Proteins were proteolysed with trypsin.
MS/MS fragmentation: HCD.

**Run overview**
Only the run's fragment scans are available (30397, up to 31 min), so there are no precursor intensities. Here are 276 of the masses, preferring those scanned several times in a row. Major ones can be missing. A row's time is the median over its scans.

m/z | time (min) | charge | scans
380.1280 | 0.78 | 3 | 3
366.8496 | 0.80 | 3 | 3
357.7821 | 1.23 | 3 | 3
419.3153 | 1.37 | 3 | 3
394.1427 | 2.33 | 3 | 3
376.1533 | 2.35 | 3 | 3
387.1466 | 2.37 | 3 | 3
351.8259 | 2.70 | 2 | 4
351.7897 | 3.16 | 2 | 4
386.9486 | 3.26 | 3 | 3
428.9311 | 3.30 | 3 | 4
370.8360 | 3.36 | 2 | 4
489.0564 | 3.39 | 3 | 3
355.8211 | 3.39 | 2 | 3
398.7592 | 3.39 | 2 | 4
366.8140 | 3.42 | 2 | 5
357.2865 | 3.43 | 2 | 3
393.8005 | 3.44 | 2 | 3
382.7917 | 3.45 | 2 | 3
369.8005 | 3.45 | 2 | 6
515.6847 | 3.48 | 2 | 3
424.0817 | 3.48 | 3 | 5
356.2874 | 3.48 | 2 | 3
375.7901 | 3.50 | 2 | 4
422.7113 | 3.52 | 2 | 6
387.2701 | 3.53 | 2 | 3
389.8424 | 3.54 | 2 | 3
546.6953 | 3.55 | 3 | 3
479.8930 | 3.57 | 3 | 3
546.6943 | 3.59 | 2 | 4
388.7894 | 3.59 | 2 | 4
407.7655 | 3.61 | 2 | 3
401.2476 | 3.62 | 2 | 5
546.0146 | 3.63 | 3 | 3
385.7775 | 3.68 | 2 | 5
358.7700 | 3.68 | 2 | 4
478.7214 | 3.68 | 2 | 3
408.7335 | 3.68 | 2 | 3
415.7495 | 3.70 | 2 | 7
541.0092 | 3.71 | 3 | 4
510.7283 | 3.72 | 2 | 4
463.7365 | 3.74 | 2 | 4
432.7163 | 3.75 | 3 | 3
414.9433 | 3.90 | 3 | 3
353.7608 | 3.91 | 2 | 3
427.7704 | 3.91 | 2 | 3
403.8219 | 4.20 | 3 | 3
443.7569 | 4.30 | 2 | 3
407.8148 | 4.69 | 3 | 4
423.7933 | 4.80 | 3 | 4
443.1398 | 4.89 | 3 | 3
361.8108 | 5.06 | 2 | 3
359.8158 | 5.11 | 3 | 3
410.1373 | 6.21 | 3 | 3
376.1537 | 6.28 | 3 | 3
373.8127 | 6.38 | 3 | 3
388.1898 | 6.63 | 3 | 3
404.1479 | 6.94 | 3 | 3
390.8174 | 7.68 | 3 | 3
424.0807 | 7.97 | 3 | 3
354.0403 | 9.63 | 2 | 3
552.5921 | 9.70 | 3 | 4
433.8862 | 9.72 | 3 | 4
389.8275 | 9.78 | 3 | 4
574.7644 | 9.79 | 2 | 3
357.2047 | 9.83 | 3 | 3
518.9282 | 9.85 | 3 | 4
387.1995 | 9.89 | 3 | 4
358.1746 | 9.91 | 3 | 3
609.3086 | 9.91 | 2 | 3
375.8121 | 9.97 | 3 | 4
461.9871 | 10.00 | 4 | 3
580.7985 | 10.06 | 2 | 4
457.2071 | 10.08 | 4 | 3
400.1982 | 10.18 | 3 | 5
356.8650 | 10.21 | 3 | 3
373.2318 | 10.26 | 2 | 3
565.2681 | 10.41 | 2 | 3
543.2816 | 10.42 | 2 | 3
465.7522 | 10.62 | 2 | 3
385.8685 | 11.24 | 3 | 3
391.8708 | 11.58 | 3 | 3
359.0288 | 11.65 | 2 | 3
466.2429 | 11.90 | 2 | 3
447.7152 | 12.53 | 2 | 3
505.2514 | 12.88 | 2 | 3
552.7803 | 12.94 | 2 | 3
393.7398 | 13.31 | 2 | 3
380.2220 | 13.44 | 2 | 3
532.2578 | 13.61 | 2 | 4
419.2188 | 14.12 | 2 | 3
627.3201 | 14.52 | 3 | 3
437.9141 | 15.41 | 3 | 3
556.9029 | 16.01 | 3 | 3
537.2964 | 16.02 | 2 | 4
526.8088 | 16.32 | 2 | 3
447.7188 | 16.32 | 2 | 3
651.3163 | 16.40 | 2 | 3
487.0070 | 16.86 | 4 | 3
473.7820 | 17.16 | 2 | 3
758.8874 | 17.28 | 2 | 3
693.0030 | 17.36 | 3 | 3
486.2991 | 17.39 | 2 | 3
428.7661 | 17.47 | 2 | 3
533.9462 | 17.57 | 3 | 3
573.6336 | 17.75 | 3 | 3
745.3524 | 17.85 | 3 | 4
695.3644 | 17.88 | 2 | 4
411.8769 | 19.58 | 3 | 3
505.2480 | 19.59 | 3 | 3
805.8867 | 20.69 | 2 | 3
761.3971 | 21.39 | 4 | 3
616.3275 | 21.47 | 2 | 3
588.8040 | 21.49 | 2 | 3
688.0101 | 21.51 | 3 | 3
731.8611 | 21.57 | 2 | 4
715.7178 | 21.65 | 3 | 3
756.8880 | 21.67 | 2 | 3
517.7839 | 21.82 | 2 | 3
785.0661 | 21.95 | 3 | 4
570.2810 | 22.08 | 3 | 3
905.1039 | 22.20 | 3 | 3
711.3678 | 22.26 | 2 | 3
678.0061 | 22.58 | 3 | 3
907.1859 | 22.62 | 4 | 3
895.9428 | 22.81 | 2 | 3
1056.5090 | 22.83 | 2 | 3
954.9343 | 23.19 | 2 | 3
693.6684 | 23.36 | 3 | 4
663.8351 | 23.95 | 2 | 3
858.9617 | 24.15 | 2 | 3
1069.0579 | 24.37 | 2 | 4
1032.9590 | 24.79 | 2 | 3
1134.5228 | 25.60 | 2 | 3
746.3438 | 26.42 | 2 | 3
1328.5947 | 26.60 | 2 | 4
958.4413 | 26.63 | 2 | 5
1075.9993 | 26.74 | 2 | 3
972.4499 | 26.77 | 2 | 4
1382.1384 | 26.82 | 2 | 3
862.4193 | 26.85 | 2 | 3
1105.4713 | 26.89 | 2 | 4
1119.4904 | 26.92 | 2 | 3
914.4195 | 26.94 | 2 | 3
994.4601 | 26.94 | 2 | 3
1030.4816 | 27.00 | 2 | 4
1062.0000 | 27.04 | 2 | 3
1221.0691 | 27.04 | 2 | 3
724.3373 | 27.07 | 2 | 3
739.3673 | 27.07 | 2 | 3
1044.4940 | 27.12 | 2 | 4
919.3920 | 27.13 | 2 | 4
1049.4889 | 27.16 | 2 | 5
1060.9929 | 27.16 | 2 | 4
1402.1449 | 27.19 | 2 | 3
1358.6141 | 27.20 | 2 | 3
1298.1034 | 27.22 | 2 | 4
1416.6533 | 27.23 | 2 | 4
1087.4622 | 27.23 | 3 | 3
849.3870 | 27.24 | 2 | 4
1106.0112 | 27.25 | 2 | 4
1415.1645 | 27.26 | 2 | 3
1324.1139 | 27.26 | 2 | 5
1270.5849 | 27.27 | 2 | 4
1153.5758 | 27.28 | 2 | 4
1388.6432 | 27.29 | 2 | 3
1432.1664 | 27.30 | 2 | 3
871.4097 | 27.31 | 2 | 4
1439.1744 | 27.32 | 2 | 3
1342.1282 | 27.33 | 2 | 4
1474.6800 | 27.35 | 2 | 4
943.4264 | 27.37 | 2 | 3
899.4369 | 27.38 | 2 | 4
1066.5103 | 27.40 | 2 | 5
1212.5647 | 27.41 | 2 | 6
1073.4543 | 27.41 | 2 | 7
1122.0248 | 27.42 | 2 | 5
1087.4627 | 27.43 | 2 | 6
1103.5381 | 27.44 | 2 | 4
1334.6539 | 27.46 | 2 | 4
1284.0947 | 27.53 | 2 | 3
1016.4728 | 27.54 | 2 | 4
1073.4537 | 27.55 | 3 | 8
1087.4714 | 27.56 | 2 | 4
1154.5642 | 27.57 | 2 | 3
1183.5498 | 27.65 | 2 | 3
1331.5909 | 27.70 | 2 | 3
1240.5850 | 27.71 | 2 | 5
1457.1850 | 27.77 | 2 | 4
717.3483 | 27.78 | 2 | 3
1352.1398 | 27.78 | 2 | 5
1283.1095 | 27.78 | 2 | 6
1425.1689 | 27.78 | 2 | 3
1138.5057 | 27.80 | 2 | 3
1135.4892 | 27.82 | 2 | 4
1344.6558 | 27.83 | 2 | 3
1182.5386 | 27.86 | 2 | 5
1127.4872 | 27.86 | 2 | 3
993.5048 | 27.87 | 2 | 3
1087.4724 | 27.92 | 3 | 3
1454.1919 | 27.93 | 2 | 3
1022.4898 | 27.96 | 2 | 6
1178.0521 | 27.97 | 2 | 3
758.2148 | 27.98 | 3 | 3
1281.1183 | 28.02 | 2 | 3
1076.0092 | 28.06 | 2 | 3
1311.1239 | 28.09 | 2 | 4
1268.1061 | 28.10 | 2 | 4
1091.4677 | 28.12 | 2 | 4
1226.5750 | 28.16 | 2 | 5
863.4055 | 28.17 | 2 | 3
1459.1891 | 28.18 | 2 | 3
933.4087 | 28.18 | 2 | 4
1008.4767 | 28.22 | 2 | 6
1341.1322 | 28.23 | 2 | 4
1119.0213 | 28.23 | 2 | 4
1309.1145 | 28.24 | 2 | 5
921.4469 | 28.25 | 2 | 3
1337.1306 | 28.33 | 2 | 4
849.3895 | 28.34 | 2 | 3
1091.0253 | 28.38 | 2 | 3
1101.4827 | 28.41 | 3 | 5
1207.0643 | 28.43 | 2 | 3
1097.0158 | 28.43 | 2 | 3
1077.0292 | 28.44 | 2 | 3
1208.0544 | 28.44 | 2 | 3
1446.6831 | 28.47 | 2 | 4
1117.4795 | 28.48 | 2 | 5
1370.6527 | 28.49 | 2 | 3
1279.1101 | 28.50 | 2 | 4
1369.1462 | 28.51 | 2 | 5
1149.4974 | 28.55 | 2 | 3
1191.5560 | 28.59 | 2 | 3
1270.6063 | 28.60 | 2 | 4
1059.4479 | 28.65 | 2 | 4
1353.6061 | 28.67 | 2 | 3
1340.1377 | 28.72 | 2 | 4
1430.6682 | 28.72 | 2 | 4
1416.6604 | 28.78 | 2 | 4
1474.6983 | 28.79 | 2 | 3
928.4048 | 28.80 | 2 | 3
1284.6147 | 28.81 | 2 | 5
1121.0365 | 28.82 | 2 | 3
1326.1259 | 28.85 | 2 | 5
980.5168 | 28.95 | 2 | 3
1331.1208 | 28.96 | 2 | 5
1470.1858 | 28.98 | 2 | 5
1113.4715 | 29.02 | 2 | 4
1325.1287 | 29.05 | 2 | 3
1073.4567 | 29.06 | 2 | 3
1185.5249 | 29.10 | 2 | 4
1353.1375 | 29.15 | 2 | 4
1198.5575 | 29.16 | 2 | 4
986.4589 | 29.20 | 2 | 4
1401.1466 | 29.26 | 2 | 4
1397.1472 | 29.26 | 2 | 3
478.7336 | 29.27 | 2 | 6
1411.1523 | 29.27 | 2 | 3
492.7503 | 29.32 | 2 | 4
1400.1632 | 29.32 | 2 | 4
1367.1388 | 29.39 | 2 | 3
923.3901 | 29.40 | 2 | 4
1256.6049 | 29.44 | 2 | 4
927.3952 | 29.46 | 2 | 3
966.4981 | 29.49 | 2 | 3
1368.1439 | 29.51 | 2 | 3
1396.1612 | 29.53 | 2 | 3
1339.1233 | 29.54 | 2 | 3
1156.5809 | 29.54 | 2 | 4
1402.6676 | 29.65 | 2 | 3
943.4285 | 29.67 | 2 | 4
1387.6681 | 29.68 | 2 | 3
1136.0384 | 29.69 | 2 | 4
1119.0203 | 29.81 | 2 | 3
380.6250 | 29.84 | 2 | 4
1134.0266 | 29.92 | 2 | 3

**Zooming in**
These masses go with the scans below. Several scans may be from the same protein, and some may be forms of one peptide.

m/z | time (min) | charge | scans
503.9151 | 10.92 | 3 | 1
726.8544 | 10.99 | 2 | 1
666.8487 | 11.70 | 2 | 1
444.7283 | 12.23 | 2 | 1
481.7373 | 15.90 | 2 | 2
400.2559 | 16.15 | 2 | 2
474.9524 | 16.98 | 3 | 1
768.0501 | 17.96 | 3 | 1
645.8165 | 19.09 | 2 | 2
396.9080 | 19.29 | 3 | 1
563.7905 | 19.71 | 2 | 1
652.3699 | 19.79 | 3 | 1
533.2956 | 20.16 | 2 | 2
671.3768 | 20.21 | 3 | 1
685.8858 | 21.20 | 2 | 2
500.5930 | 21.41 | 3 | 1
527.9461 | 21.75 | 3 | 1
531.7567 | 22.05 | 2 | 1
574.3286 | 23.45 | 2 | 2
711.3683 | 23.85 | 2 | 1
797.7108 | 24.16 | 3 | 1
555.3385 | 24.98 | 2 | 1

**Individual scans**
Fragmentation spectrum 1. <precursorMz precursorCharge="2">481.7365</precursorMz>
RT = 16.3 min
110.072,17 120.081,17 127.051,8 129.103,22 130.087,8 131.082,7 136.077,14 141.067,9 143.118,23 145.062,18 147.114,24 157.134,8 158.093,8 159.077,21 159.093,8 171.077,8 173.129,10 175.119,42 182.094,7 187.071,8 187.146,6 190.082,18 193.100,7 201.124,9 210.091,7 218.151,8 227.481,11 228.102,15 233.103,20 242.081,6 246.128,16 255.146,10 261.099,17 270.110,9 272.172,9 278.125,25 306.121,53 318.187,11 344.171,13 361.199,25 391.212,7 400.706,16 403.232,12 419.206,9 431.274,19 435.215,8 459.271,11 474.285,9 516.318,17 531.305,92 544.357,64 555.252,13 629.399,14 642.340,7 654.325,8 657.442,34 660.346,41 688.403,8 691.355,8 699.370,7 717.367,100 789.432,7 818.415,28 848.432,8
Annotated peaks: [(175.119, "y1+ +R"), (361.199, "y2+ +W"), (474.285, "y3+ +I"), (531.305, "y4+ +G"), (660.346, "y5+ +E"), (717.367, "y6+ +G"), (818.415, "y7+ +T"), (145.062, "b2+ +GS"), (158.093, "y1-NH3+"), (344.171, "y2-NH3+"), (642.340, "y5-H2O+"), (400.706, "y7-H2O++"), (127.051, "b2-H2O+"), (159.093, "imm(W)")]
Interpretation: GSTGEGIWR (prob. 99%)

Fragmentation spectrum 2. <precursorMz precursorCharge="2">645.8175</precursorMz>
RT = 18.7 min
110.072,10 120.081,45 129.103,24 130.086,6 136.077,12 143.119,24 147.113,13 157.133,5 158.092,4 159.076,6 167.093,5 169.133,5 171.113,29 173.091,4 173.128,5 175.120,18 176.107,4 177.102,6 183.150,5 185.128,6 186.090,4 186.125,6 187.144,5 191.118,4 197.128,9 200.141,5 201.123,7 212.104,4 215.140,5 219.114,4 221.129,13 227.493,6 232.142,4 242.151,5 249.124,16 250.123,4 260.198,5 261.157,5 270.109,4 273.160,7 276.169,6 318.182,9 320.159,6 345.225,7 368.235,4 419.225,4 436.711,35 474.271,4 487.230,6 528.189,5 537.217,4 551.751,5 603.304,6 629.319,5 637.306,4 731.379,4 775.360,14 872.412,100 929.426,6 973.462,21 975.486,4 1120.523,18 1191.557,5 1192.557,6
Annotated peaks: [(175.120, "y1+ +R"), (232.142, "y2+ +G"), (345.225, "y3+ +I"), (474.271, "y4+ +E"), (603.304, "y5+ +E"), (775.360, "y6+ +D[+57.0215]"), (872.412, "y7+ +P"), (436.711, "y7++"), (973.462, "y8+ +T"), (487.230, "y8++"), (1120.523, "y9+ +F"), (1191.557, "y10+ +A"), (171.113, "b2+ +VA"), (318.182, "b3+ +F"), (419.225, "b4+ +T"), (158.092, "y1-NH3+"), (551.751, "y9-H2O++"), (143.119, "a2+"), (637.306, "parent-NH3++"), (191.118, "AF-CO internal"), (219.114, "AF internal"), (221.129, "FT-CO internal"), (249.124, "FT internal"), (270.109, "PD[+57.0215] internal"), (320.159, "AFT internal"), (120.081, "imm(F)"), (1192.557, "y10+ 13C")]
Interpretation: VAFTPD[+57.0215]EEIGR (prob. 70%)

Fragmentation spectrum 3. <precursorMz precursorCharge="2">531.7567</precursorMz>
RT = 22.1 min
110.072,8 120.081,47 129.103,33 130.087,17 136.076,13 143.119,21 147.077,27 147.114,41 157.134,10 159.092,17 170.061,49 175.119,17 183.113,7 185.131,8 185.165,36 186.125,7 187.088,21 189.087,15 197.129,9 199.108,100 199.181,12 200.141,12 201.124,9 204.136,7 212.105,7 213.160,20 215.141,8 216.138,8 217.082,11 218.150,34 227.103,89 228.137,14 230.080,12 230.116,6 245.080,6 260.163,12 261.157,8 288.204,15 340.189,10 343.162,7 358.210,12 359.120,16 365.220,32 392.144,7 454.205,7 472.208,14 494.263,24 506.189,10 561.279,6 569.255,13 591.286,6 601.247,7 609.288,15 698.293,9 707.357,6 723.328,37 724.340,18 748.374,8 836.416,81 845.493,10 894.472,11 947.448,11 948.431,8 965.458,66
Annotated peaks: [(147.114, "y1+ +K"), (218.150, "y2+ +A"), (365.220, "y3+ +F"), (494.263, "y4+ +E"), (609.288, "y5+ +D"), (723.328, "y6+ +N"), (836.416, "y7+ +L"), (965.458, "y8+ +E"), (227.103, "b2+ +PE"), (340.189, "b3+ +L"), (569.255, "b5+ +ND"), (698.293, "b6+ +E"), (129.103, "y1-H2O+"), (130.087, "y1-NH3+"), (200.141, "y2-H2O+"), (201.124, "y2-NH3+"), (591.286, "y5-H2O+"), (947.448, "y8-H2O+"), (948.431, "y8-NH3+"), (199.108, "a2+"), (230.080, "ND internal"), (343.162, "LND internal"), (359.120, "NDE internal"), (392.144, "DEF internal"), (506.189, "NDEF internal"), (120.081, "imm(F)")]
Interpretation: PELNDEFAK (prob. 99%)

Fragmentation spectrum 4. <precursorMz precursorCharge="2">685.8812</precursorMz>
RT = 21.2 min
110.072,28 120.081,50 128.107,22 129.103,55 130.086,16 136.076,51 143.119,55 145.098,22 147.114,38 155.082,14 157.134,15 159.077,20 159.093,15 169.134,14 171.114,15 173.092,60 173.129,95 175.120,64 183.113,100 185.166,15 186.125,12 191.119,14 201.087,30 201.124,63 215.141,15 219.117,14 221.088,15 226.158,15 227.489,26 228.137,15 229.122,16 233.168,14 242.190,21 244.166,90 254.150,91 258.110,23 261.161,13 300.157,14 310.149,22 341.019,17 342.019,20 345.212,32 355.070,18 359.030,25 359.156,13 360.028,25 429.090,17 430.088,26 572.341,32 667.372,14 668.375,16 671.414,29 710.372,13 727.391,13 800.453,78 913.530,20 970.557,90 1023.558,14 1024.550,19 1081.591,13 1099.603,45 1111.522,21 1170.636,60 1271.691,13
Annotated peaks: [(147.114, "y1+ +K"), (244.166, "y2+ +P"), (345.212, "y3+ +T"), (572.341, "y5+ +NL"), (671.414, "y6+ +V"), (800.453, "y7+ +E"), (913.530, "y8+ +I"), (970.557, "y9+ +G"), (1099.603, "y10+ +E"), (1170.636, "y11+ +A"), (1271.691, "y12+ +T"), (201.124, "b2+ +VT"), (129.103, "y1-H2O+"), (130.086, "y1-NH3+"), (1081.591, "y10-H2O+"), (183.113, "b2-H2O+"), (254.150, "b3-H2O+"), (173.129, "a2+"), (143.119, "GI-CO internal"), (145.098, "TA-CO internal"), (155.082, "TA-H2O internal"), (171.114, "GI internal"), (173.092, "TA internal"), (201.087, "AE internal"), (215.141, "LT internal"), (228.137, "NL internal"), (258.110, "AEG internal"), (300.157, "EGI internal"), (359.156, "TAEG internal")]
Interpretation: VTAEGIEVNLTPK (prob. 99%)

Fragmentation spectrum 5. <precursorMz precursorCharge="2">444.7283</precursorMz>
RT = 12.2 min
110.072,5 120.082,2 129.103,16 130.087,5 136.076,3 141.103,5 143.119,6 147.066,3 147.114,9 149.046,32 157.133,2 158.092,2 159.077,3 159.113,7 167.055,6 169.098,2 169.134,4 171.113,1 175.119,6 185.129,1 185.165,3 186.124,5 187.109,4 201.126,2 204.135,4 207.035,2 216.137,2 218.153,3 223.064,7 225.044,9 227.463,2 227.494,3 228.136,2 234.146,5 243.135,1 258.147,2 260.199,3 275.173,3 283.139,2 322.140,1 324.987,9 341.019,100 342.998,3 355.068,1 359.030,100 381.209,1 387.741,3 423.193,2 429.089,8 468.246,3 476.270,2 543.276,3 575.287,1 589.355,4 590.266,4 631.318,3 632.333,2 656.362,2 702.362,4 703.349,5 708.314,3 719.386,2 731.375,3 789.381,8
Annotated peaks: [(147.114, "y1+ +K"), (218.153, "y2+ +A"), (381.209, "y3+ +Y"), (468.246, "y4+ +S"), (631.318, "y5+ +Y"), (702.362, "y6+ +A"), (789.381, "y7+ +S"), (187.109, "b2+ +VS"), (258.147, "b3+ +A"), (129.103, "y1-H2O+"), (130.087, "y1-NH3+"), (201.126, "y2-NH3+"), (169.098, "b2-H2O+"), (159.113, "a2+"), (136.076, "imm(Y)")]
Interpretation: VSAYSYAK (prob. 90%)

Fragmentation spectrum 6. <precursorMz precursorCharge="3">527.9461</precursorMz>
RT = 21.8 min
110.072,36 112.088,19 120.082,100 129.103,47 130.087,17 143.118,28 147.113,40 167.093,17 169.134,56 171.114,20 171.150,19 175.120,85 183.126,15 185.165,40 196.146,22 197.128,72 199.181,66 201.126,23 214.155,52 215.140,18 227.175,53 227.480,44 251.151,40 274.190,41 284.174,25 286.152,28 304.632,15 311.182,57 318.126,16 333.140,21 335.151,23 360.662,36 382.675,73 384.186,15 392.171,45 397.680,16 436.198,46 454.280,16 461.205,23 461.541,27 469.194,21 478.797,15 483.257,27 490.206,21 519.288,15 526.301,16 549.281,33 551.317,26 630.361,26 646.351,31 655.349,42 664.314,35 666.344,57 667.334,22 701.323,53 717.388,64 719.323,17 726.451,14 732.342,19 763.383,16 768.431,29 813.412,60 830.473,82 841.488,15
Annotated peaks: [(147.113, "y1+ +K"), (284.174, "y2+ +H"), (526.301, "y4+ +EL"), (655.349, "y5+ +E"), (768.431, "y6+ +L"), (666.344, "y11++"), (251.151, "b2+ +LH"), (701.323, "b6+"), (129.103, "y1-H2O+"), (130.087, "y1-NH3+"), (110.072, "imm(H)"), (120.082, "imm(F)")]
Interpretation: LHSSFELLEELHK (prob. 95%)

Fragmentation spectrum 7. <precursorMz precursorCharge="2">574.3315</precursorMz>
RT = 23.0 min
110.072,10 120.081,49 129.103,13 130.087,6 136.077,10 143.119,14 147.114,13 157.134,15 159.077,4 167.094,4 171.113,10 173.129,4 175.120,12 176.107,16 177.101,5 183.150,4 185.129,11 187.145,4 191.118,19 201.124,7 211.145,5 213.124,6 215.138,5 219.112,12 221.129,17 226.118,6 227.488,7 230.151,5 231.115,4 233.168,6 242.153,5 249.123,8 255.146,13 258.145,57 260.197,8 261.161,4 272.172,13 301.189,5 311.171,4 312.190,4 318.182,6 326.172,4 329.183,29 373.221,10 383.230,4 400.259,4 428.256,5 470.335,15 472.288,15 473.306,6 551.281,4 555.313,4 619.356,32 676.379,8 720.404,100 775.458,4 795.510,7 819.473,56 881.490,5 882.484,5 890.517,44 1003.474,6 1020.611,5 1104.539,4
Annotated peaks: [(175.120, "y1+ +R"), (272.172, "y2+ +P"), (373.221, "y3+ +T"), (472.288, "y4+ +V"), (619.356, "y5+ +F"), (720.404, "y6+ +T"), (819.473, "y7+ +V"), (890.517, "y8+ +A"), (258.145, "b3+ +SGL"), (329.183, "b4+ +A"), (428.256, "b5+ +V"), (676.379, "b7+ +TF"), (255.146, "y2-NH3+"), (311.171, "b4-H2O+"), (230.151, "a3+"), (301.189, "a4+"), (400.259, "a5+"), (143.119, "GL-CO internal"), (157.134, "LA-CO internal"), (171.113, "GL internal"), (173.129, "VT-CO internal"), (185.129, "LA internal"), (201.124, "VT internal"), (221.129, "TF-CO internal"), (231.115, "TF-H2O internal"), (242.153, "GLA internal"), (249.123, "TF internal"), (120.081, "imm(F)")]
Interpretation: SGLAVTFVTPR (prob. 90%)

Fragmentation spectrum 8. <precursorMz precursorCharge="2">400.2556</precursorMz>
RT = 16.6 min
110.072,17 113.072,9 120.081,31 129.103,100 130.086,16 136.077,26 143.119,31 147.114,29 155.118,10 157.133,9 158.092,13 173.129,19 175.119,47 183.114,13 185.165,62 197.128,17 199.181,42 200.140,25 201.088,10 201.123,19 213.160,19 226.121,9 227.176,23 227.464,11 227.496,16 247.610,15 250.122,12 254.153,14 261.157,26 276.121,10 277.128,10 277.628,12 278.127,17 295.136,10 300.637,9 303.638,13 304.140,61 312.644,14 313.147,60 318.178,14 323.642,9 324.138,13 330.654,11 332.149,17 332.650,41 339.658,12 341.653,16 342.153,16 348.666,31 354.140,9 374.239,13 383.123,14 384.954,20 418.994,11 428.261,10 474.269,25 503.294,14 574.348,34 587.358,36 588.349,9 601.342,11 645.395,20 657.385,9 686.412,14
Annotated peaks: [(147.114, "y1+ +K"), (261.157, "y2+ +N"), (318.178, "y3+ +G"), (474.269, "y5+ +GV"), (587.358, "y6+ +I"), (686.412, "y7+ +V"), (213.160, "b2+ +IV"), (129.103, "y1-H2O+"), (130.086, "y1-NH3+"), (185.165, "a2+")]
Interpretation: IVIGVGNK (prob. 98%)

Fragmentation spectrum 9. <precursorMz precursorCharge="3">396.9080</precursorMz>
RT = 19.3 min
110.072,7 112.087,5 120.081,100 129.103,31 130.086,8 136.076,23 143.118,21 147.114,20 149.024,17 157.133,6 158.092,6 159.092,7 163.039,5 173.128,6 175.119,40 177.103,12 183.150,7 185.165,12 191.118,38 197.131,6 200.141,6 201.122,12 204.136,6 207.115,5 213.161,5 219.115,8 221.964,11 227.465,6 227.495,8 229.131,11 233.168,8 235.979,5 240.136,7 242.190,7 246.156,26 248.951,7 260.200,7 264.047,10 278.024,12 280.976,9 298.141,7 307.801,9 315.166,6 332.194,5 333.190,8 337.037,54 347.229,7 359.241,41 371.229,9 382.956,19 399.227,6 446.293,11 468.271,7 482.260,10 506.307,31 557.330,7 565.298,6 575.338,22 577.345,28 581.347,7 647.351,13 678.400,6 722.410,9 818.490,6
Annotated peaks: [(175.119, "y1+ +R"), (246.156, "y2+ +A"), (359.241, "y3+ +I"), (506.307, "y4+ +F"), (577.345, "y5+ +A"), (818.490, "y7+ +LQ"), (242.190, "b2+ +IK"), (371.229, "b3+ +E"), (158.092, "y1-NH3+"), (229.131, "y2-NH3+"), (112.087, "imm(R-NH3)"), (120.081, "imm(F)")]
Interpretation: IKELQAFIAR (prob. 99%)

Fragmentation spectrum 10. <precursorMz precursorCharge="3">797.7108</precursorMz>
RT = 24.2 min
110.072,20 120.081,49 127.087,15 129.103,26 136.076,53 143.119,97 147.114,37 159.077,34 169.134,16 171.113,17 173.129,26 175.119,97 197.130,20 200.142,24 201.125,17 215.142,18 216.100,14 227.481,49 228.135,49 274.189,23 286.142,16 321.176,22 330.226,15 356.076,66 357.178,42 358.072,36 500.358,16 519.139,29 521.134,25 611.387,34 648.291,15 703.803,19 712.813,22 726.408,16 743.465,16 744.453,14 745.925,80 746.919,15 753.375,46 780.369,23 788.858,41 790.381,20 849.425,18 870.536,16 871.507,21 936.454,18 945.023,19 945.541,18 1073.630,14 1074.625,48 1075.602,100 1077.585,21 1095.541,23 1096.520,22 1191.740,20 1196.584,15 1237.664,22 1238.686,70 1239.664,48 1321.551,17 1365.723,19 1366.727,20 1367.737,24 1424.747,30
Annotated peaks: [(147.114, "y1+ +K"), (321.176, "y3+ +SS"), (753.375, "y7+"), (1095.541, "y10+ +DNL"), (357.178, "b3+ +ELN"), (849.425, "b7+"), (936.454, "b8+ +S"), (129.103, "y1-H2O+"), (215.142, "a2+"), (110.072, "imm(H)"), (120.081, "imm(F)")]
Interpretation: ELNAH[+57.0215]NISC[+57.0215]TVDNLGEFVSSK (prob. 25%) or [+57.0215]-ELNAHNISC[+57.0215]TVDNLGEFVSSK (prob. 10%)

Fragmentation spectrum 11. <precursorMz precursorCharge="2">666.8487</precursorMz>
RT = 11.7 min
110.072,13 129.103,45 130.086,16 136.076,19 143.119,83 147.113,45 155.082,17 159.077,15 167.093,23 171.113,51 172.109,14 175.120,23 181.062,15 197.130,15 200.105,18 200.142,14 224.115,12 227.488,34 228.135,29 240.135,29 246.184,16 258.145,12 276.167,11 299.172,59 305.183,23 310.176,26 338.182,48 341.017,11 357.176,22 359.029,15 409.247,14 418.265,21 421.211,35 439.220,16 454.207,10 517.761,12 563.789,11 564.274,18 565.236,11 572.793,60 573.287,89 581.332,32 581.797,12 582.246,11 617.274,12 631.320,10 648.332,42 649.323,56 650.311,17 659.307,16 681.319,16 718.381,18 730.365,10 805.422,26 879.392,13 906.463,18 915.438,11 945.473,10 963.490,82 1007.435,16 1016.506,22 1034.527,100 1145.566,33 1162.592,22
Annotated peaks: [(147.113, "y1+ +K"), (305.183, "y3+ +GT"), (418.265, "y4+ +L"), (581.332, "y5+ +Y"), (718.381, "y6+ +H"), (805.422, "y7+ +S"), (906.463, "y8+ +T"), (963.490, "y9+ +G"), (1034.527, "y10+ +A"), (517.761, "y10++"), (1162.592, "y11+ +Q"), (581.797, "y11++"), (631.320, "y12++ +V"), (171.113, "b2+ +AV"), (299.172, "b3+ +Q"), (915.438, "b9+"), (129.103, "y1-H2O+"), (130.086, "y1-NH3+"), (945.473, "y9-H2O+"), (1016.506, "y10-H2O+"), (1145.566, "y11-NH3+"), (572.793, "y11-H2O++"), (573.287, "y11-NH3++"), (143.119, "a2+"), (159.077, "GT internal"), (172.109, "QA-CO internal"), (200.105, "QA internal"), (200.142, "VQ-CO internal"), (228.135, "VQ internal"), (110.072, "imm(H)"), (136.076, "imm(Y)")]
Interpretation: AVQAGTSHYLGTK (prob. 99%)

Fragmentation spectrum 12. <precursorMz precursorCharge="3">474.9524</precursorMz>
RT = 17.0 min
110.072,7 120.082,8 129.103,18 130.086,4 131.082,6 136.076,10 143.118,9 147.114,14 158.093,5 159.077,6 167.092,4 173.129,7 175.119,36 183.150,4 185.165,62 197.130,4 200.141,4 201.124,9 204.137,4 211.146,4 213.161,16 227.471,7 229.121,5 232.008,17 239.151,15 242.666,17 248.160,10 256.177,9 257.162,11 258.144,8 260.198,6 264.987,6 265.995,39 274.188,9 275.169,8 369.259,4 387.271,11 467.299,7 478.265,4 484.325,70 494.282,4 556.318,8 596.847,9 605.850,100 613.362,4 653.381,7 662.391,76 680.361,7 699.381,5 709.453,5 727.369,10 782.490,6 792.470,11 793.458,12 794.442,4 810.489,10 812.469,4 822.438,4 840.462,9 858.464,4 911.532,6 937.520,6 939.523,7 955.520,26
Annotated peaks: [(175.119, "y1+ +R"), (274.188, "y2+ +V"), (387.271, "y3+ +L"), (484.325, "y4+ +P"), (242.666, "y4++"), (613.362, "y5+ +E"), (858.464, "y8+ +SGT"), (955.520, "y9+ +P"), (478.265, "y9++"), (556.318, "y10++ +R"), (605.850, "y11++ +V"), (662.391, "y12++ +L"), (213.161, "b2+ +VL"), (810.489, "b8+"), (939.523, "b9+ +E"), (158.093, "y1-NH3+"), (256.177, "y2-H2O+"), (257.162, "y2-NH3+"), (369.259, "y3-H2O+"), (467.299, "y4-NH3+"), (840.462, "y8-H2O+"), (937.520, "y9-H2O+"), (596.847, "y11-H2O++"), (653.381, "y12-H2O++"), (792.470, "b8-H2O+"), (793.458, "b8-NH3+"), (185.165, "a2+"), (782.490, "a8+"), (911.532, "a9+"), (131.082, "GT-CO internal"), (159.077, "GT internal"), (183.150, "PL-CO internal"), (211.146, "PL internal")]
Interpretation: VLVRPSGTEPLVR (prob. 99%)

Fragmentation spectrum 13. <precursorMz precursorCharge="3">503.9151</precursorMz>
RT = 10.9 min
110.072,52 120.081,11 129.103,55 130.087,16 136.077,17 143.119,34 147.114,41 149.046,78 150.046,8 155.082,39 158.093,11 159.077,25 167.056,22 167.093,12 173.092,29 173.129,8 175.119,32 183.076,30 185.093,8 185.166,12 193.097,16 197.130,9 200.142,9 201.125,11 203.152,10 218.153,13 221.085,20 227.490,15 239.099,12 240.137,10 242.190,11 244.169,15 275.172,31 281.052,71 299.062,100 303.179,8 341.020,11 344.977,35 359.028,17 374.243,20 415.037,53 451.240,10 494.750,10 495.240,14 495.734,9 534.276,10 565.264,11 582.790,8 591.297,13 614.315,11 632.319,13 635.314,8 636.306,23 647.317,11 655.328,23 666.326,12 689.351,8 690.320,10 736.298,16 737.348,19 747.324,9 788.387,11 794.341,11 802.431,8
Annotated peaks: [(147.114, "y1+ +K"), (218.153, "y2+ +A"), (275.172, "y3+ +G"), (374.243, "y4+ +V"), (632.319, "y6+ +EE"), (534.276, "y9++ +H[+57.0215]QI"), (591.297, "y10++ +N"), (655.328, "y12++ +GA"), (129.103, "y1-H2O+"), (130.087, "y1-NH3+"), (200.142, "y2-H2O+"), (201.125, "y2-NH3+"), (614.315, "y6-H2O+"), (582.790, "y10-NH3++"), (183.076, "b2-H2O+"), (747.324, "b7-H2O+"), (173.092, "a2+"), (110.072, "imm(H)")]
Interpretation: EAGANH[+57.0215]QIEEVGAK (prob. 45%) or EAGANHQIEE[+57.0215]VGAK (prob. 5%) or EAGANHQIE[+57.0215]EVGAK (prob. 5%)

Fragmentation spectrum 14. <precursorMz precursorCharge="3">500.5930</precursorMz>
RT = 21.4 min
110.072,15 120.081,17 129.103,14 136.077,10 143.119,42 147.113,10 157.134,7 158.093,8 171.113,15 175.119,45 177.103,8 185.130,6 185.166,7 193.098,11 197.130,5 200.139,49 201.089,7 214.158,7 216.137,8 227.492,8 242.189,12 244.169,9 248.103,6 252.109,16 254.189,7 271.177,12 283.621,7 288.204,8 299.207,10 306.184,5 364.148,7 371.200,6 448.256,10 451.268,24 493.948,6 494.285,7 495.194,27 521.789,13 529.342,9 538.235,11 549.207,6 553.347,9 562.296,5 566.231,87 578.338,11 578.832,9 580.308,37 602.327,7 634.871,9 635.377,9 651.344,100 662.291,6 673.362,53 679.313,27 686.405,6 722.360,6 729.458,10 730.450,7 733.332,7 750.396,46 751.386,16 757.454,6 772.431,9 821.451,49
Annotated peaks: [(175.119, "y1+ +R"), (288.204, "y2+ +L"), (451.268, "y3+ +Y"), (580.308, "y4+ +E"), (651.344, "y5+ +A"), (821.451, "y7+ +AV"), (252.109, "b2+ +HN"), (495.194, "b4+ +EN"), (248.103, "b4++"), (566.231, "b5+ +A"), (283.621, "b5++"), (679.313, "b6+ +L"), (158.093, "y1-NH3+"), (271.177, "y2-NH3+"), (562.296, "y4-H2O+"), (494.285, "y9-H2O++"), (549.207, "b5-NH3+"), (662.291, "b6-NH3+"), (733.332, "b7-NH3+"), (538.235, "a5+"), (143.119, "AV-CO internal"), (157.134, "AL-CO internal"), (171.113, "AV internal"), (185.130, "AL internal"), (201.089, "AE internal"), (364.148, "AEY internal"), (110.072, "imm(H)"), (136.077, "imm(Y)")]
Interpretation: HNENALAVAEYLR (prob. 99%)

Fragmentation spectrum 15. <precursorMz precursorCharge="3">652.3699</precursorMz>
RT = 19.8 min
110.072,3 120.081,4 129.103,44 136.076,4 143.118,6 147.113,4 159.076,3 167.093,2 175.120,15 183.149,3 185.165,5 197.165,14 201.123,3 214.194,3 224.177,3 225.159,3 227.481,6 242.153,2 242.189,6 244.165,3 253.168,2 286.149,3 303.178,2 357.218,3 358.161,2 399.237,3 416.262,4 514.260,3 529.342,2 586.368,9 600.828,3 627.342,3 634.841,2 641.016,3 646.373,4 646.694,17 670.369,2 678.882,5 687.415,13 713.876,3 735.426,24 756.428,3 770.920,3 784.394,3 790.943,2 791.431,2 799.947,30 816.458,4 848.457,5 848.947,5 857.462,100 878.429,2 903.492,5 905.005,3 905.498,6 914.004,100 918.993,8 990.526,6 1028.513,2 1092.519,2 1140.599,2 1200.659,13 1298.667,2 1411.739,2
Annotated peaks: [(175.120, "y1+ +R"), (303.178, "y2+ +Q"), (416.262, "y3+ +L"), (529.342, "y4+ +L"), (586.368, "y5+ +G"), (687.415, "y6+ +T"), (816.458, "y7+ +E"), (903.492, "y8+ +S"), (990.526, "y9+ +S"), (1200.659, "y11+ +PL"), (600.828, "y11++"), (678.882, "y12++ +R"), (735.426, "y13++ +I"), (799.947, "y14++ +E"), (857.462, "y15++ +D"), (914.004, "y16++ +L"), (242.189, "b2+ +KL"), (357.218, "b3+ +D"), (634.841, "b11++"), (713.876, "b13++ +TG"), (286.149, "y2-NH3+"), (399.237, "y3-NH3+"), (670.369, "y12-NH3++"), (790.943, "y14-H2O++"), (791.431, "y14-NH3++"), (848.457, "y15-H2O++"), (848.947, "y15-NH3++"), (905.005, "y16-H2O++"), (905.498, "y16-NH3++"), (224.177, "b2-H2O+"), (225.159, "b2-NH3+"), (214.194, "a2+"), (646.373, "parent-H2O+++"), (646.694, "parent-NH3+++"), (159.076, "TG internal"), (201.123, "LS internal"), (358.161, "LDE internal"), (514.260, "DEIR internal")]
Interpretation: KLDEIRPLSSETGLLQR (prob. 99%)

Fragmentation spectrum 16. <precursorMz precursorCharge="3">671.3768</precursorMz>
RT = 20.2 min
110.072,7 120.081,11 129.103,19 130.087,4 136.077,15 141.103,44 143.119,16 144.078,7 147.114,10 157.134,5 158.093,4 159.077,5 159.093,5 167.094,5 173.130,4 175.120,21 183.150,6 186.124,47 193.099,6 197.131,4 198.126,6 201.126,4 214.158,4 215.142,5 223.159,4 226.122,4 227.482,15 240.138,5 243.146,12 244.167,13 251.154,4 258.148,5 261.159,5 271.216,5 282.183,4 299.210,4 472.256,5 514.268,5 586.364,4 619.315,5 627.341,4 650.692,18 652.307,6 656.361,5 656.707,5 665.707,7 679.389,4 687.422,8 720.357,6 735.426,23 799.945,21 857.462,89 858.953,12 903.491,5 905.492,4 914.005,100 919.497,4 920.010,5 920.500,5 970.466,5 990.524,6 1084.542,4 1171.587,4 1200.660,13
Relative to scan 15, this peptide measures about 57.02 Da heavier. The peaks in common include that scan's y6+, y8+, y9+, y11+, y13++, y14++, y15++ and y16++. Moved by the same mass: that scan's b2+ to 299.210.
Annotated peaks: [(175.120, "y1+ +R"), (586.364, "y5+"), (687.422, "y6+ +T"), (903.491, "y8+ +SE"), (990.524, "y9+ +S"), (1200.660, "y11+ +PL"), (735.426, "y13++ +IR"), (799.945, "y14++ +E"), (857.462, "y15++ +D"), (914.005, "y16++ +L"), (299.210, "b2+ +K[+57.0215]L"), (656.361, "b5+ +DEI"), (919.497, "b16++"), (158.093, "y1-NH3+"), (905.492, "y16-NH3++"), (282.183, "b2-NH3+"), (141.103, "b2-H2O++"), (271.216, "a2+"), (665.707, "parent-NH3+++"), (159.077, "TG internal")]
Interpretation: K[+57.0215]LDEIRPLSSETGLLQR (prob. 65%) or [+57.0215]-KLDEIRPLSSETGLLQR (prob. 25%)

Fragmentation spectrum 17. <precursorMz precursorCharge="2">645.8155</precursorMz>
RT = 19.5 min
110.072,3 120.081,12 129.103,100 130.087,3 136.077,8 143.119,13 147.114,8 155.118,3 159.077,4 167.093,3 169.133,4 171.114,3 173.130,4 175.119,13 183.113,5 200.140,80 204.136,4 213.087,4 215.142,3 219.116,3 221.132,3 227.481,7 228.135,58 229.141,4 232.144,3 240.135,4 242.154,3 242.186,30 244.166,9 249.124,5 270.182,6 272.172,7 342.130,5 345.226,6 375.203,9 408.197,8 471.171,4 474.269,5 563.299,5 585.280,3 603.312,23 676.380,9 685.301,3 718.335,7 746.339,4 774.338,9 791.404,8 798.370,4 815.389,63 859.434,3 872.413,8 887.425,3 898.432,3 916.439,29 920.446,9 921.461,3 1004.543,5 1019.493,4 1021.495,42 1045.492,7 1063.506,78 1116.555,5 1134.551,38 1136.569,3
Annotated peaks: [(175.119, "y1+ +R"), (232.144, "y2+ +G"), (345.226, "y3+ +I"), (474.269, "y4+ +E"), (603.312, "y5+ +E"), (718.335, "y6+ +D"), (815.389, "y7+ +P"), (408.197, "y7++"), (916.439, "y8+ +T"), (1063.506, "y9+ +F"), (1134.551, "y10+ +A"), (228.135, "b2+ +[+57.0215]-VA"), (375.203, "b3+ +F"), (798.370, "y7-NH3+"), (898.432, "y8-H2O+"), (1045.492, "y9-H2O+"), (129.103, "a1+"), (200.140, "a2+"), (143.119, "IG-CO internal"), (171.114, "IG internal"), (213.087, "PD internal"), (249.124, "FT internal"), (342.130, "PDE internal"), (471.171, "PDEE internal"), (120.081, "imm(F)"), (229.141, "b2+ 13C")]
Interpretation: [+57.0215]-VAFTPDEEIGR (prob. 75%)

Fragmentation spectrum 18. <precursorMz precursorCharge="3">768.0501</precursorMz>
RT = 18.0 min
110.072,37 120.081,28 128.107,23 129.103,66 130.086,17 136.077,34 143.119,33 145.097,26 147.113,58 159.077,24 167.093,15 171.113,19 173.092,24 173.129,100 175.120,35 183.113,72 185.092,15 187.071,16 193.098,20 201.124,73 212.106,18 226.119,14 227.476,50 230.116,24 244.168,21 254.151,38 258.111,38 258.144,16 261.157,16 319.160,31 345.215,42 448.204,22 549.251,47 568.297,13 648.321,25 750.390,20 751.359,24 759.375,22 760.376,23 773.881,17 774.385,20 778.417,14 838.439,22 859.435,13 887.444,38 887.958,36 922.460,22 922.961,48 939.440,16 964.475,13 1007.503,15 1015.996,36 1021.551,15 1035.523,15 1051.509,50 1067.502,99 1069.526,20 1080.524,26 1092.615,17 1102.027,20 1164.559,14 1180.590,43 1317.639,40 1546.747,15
Annotated peaks: [(147.113, "y1+ +K"), (319.160, "y3+ +GD"), (448.204, "y4+ +E"), (549.251, "y5+ +T"), (648.321, "y6+ +V"), (939.440, "y8+ +YQ"), (1067.502, "y10+ +GA"), (1180.590, "y11+ +I"), (1317.639, "y12+ +H"), (1546.747, "y14+ +TQ"), (773.881, "y14++"), (887.444, "y17++ +GGI"), (922.961, "y18++ +A"), (1015.996, "y20++ +GE"), (1051.509, "y21++ +A"), (1102.027, "y22++ +T"), (201.124, "b2+ +VT"), (129.103, "y1-H2O+"), (130.086, "y1-NH3+"), (183.113, "b2-H2O+"), (254.151, "b3-H2O+"), (173.129, "a2+"), (244.168, "a3+"), (143.119, "GI-CO internal"), (145.097, "TA-CO internal"), (159.077, "GE-CO internal"), (171.113, "GI internal"), (173.092, "TA internal"), (187.071, "GE internal"), (258.111, "AGE internal"), (110.072, "imm(H)"), (136.077, "imm(Y)"), (774.385, "y14++ 13C")]
Interpretation: VTAGEAGGITQHIGAYQVTEGDK (prob. 99%)

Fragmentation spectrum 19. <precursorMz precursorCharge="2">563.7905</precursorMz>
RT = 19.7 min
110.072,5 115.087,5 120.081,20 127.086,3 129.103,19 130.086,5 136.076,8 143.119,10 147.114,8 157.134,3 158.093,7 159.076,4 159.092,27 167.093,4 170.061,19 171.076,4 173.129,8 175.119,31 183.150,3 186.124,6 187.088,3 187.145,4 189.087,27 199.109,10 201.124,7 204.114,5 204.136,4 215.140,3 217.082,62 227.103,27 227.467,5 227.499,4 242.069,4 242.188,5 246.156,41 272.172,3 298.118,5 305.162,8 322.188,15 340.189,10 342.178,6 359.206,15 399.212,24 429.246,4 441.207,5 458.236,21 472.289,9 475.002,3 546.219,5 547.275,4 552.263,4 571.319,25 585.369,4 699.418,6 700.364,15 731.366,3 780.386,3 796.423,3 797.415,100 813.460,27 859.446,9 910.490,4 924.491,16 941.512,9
Annotated peaks: [(175.119, "y1+ +R"), (246.156, "y2+ +A"), (458.236, "y4+ +PD"), (571.319, "y5+ +L"), (700.364, "y6+ +E"), (797.415, "y7+ +P"), (399.212, "y7++"), (217.082, "b2+ +SE"), (158.093, "y1-NH3+"), (441.207, "y4-NH3+"), (780.386, "y7-NH3+"), (189.087, "a2+"), (199.109, "PE-CO internal"), (227.103, "PE internal"), (340.189, "EIP internal"), (552.263, "PELPD internal")]
Interpretation: SEIPELPDAR (prob. 99%)
Further peaks fit a co-eluting peptide: WQNNLLPSR, charge 2, m/z 564.30; its peaks: y3+ 359.206, y4+ 472.289, y5+ 585.369, y6+ 699.418, y7+ 813.460, y8+ 941.512

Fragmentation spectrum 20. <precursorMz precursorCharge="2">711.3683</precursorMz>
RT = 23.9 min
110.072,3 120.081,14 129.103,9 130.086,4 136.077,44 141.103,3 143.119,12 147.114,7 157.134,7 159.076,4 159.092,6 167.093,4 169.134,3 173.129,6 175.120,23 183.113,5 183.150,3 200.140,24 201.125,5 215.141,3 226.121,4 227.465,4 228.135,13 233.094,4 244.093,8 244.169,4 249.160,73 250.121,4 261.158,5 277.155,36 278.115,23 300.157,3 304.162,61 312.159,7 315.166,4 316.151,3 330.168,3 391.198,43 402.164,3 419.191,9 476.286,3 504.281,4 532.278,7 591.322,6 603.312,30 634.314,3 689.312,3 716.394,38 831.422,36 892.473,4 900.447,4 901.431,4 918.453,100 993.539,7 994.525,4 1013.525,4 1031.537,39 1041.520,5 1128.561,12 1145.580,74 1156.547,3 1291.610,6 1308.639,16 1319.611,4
Annotated peaks: [(175.120, "y1+ +R"), (304.162, "y2+ +E"), (419.191, "y3+ +D"), (532.278, "y4+ +L"), (603.312, "y5+ +A"), (716.394, "y6+ +I"), (831.422, "y7+ +D"), (918.453, "y8+ +S"), (1031.537, "y9+ +L"), (1145.580, "y10+ +N"), (1308.639, "y11+ +Y"), (277.155, "b2+ +IY"), (391.198, "b3+ +N"), (504.281, "b4+ +L"), (591.322, "b5+ +S"), (402.164, "y3-NH3+"), (900.447, "y8-H2O+"), (901.431, "y8-NH3+"), (1013.525, "y9-H2O+"), (1128.561, "y10-NH3+"), (1291.610, "y11-NH3+"), (689.312, "b6-NH3+"), (249.160, "a2+"), (476.286, "a4+"), (173.129, "LS-CO internal"), (183.113, "LS-H2O internal"), (200.140, "NL-CO internal"), (201.125, "LS internal"), (228.135, "NL internal"), (250.121, "YN-CO internal"), (278.115, "YN internal"), (300.157, "DIA internal"), (315.166, "NLS internal"), (316.151, "LSD internal"), (136.077, "imm(Y)")]
Interpretation: IYNLSDIALDER (prob. 99%)

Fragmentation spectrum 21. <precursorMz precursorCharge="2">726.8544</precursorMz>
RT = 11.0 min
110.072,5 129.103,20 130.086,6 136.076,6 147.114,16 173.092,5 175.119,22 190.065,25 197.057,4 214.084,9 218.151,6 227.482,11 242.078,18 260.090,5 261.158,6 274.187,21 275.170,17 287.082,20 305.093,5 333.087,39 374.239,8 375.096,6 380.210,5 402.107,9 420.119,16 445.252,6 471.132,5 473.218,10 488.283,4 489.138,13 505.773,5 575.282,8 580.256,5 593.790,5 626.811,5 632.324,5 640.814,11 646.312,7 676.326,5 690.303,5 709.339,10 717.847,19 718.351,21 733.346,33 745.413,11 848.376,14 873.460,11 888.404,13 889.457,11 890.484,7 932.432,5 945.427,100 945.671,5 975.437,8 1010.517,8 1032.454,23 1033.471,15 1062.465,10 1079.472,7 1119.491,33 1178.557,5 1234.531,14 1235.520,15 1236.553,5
Annotated peaks: [(147.114, "y1+ +K"), (218.151, "y2+ +A"), (275.170, "y3+ +G"), (374.239, "y4+ +V"), (632.324, "y6+ +EE"), (745.413, "y7+ +I"), (873.460, "y8+ +Q"), (1010.517, "y9+ +H"), (505.773, "y9++"), (626.811, "y12++ +GAN"), (580.256, "b6+"), (1079.472, "b10+"), (1178.557, "b11+ +V"), (129.103, "y1-H2O+"), (130.086, "y1-NH3+"), (690.303, "b7-H2O+"), (932.432, "b9-H2O+"), (1062.465, "b10-NH3+"), (173.092, "a2+"), (717.847, "parent-H2O++"), (718.351, "parent-NH3++"), (110.072, "imm(H)")]
Interpretation: EAGANHQIEEVGAK (prob. 99%)

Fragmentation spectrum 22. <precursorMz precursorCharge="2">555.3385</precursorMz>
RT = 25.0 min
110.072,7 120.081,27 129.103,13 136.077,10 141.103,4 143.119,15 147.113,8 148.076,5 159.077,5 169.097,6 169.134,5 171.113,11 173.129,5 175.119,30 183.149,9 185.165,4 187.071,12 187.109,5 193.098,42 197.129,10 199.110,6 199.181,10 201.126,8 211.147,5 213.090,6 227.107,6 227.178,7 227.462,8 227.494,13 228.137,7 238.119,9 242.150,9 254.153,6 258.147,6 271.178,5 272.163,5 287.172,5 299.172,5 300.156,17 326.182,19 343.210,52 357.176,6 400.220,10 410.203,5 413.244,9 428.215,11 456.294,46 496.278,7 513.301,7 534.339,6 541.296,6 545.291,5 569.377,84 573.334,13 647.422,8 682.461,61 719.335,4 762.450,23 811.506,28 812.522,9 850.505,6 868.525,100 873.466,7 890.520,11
Annotated peaks: [(175.119, "y1+ +R"), (343.210, "y3+ +PA"), (456.294, "y4+ +L"), (569.377, "y5+ +L"), (682.461, "y6+ +I"), (811.506, "y7+ +E"), (868.525, "y8+ +G"), (242.150, "b3+ +AGL"), (299.172, "b4+ +G"), (428.215, "b5+ +E"), (541.296, "b6+ +I"), (326.182, "y3-NH3+"), (410.203, "b5-H2O+"), (271.178, "a4+"), (400.220, "a5+"), (513.301, "a6+"), (141.103, "PA-CO internal"), (143.119, "GL-CO internal"), (159.077, "GE-CO internal"), (169.097, "PA internal"), (171.113, "GL internal"), (183.149, "LP-CO internal"), (187.071, "GE internal"), (211.147, "LP internal"), (300.156, "LGE internal"), (357.176, "GLGE internal")]
Interpretation: AGLGEILLPAR (prob. 99%)

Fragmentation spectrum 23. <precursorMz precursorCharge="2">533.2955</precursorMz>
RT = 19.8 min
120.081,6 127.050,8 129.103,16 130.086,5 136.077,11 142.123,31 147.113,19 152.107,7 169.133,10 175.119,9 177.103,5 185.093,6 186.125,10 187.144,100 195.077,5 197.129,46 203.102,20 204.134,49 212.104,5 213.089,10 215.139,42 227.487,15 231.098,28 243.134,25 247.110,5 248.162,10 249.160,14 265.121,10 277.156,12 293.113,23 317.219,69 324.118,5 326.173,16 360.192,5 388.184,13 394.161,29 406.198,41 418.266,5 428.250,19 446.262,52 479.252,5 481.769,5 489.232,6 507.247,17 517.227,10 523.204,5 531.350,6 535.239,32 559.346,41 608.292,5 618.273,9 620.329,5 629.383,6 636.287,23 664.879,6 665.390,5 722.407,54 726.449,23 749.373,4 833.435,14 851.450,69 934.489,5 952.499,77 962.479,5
Annotated peaks: [(147.113, "y1+ +K"), (204.134, "y2+ +G"), (317.219, "y3+ +I"), (446.262, "y4+ +E"), (559.346, "y5+ +I"), (722.407, "y6+ +Y"), (851.450, "y7+ +E"), (952.499, "y8+ +T"), (215.139, "b2+ +IT"), (507.247, "b4+ +EY"), (620.329, "b5+ +I"), (749.373, "b6+ +E"), (129.103, "y1-H2O+"), (130.086, "y1-NH3+"), (186.125, "y2-H2O+"), (428.250, "y4-H2O+"), (833.435, "y7-H2O+"), (934.489, "y8-H2O+"), (197.129, "b2-H2O+"), (326.173, "b3-H2O+"), (489.232, "b4-H2O+"), (187.144, "a2+"), (479.252, "a4+"), (203.102, "TE-CO internal"), (213.089, "TE-H2O internal"), (231.098, "TE internal"), (243.134, "IE internal"), (249.160, "YI-CO internal"), (265.121, "EY-CO internal"), (277.156, "YI internal"), (293.113, "EY internal"), (388.184, "EYI-H2O internal"), (394.161, "TEY internal"), (406.198, "EYI internal"), (535.239, "EYIE internal"), (136.077, "imm(Y)")]
Interpretation: ITEYIEIGK (prob. 99%)

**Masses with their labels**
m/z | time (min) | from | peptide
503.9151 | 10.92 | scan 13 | EAGANH[+57.0215]QIEEVGAK (only a guess)
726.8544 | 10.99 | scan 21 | EAGANHQIEEVGAK
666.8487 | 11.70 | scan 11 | AVQAGTSHYLGTK
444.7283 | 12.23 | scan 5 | VSAYSYAK
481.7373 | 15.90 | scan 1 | GSTGEGIWR
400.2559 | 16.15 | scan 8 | IVIGVGNK
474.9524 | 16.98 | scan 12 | VLVRPSGTEPLVR
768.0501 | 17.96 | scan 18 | VTAGEAGGITQHIGAYQVTEGDK
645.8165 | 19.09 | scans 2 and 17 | [+57.0215]-VAFTPDEEIGR (uncertain)
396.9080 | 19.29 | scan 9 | IKELQAFIAR
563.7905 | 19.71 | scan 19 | SEIPELPDAR
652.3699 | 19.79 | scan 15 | KLDEIRPLSSETGLLQR
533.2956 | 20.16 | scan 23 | ITEYIEIGK
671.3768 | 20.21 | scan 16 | K[+57.0215]LDEIRPLSSETGLLQR (site uncertain)
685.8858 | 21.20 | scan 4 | VTAEGIEVNLTPK
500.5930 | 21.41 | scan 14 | HNENALAVAEYLR
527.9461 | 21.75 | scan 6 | LHSSFELLEELHK
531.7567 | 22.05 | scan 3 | PELNDEFAK
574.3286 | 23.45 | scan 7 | SGLAVTFVTPR
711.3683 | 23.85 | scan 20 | IYNLSDIALDER
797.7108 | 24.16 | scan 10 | ELNAH[+57.0215]NISC[+57.0215]TVDNLGEFVSSK (only a guess)
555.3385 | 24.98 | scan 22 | AGLGEILLPAR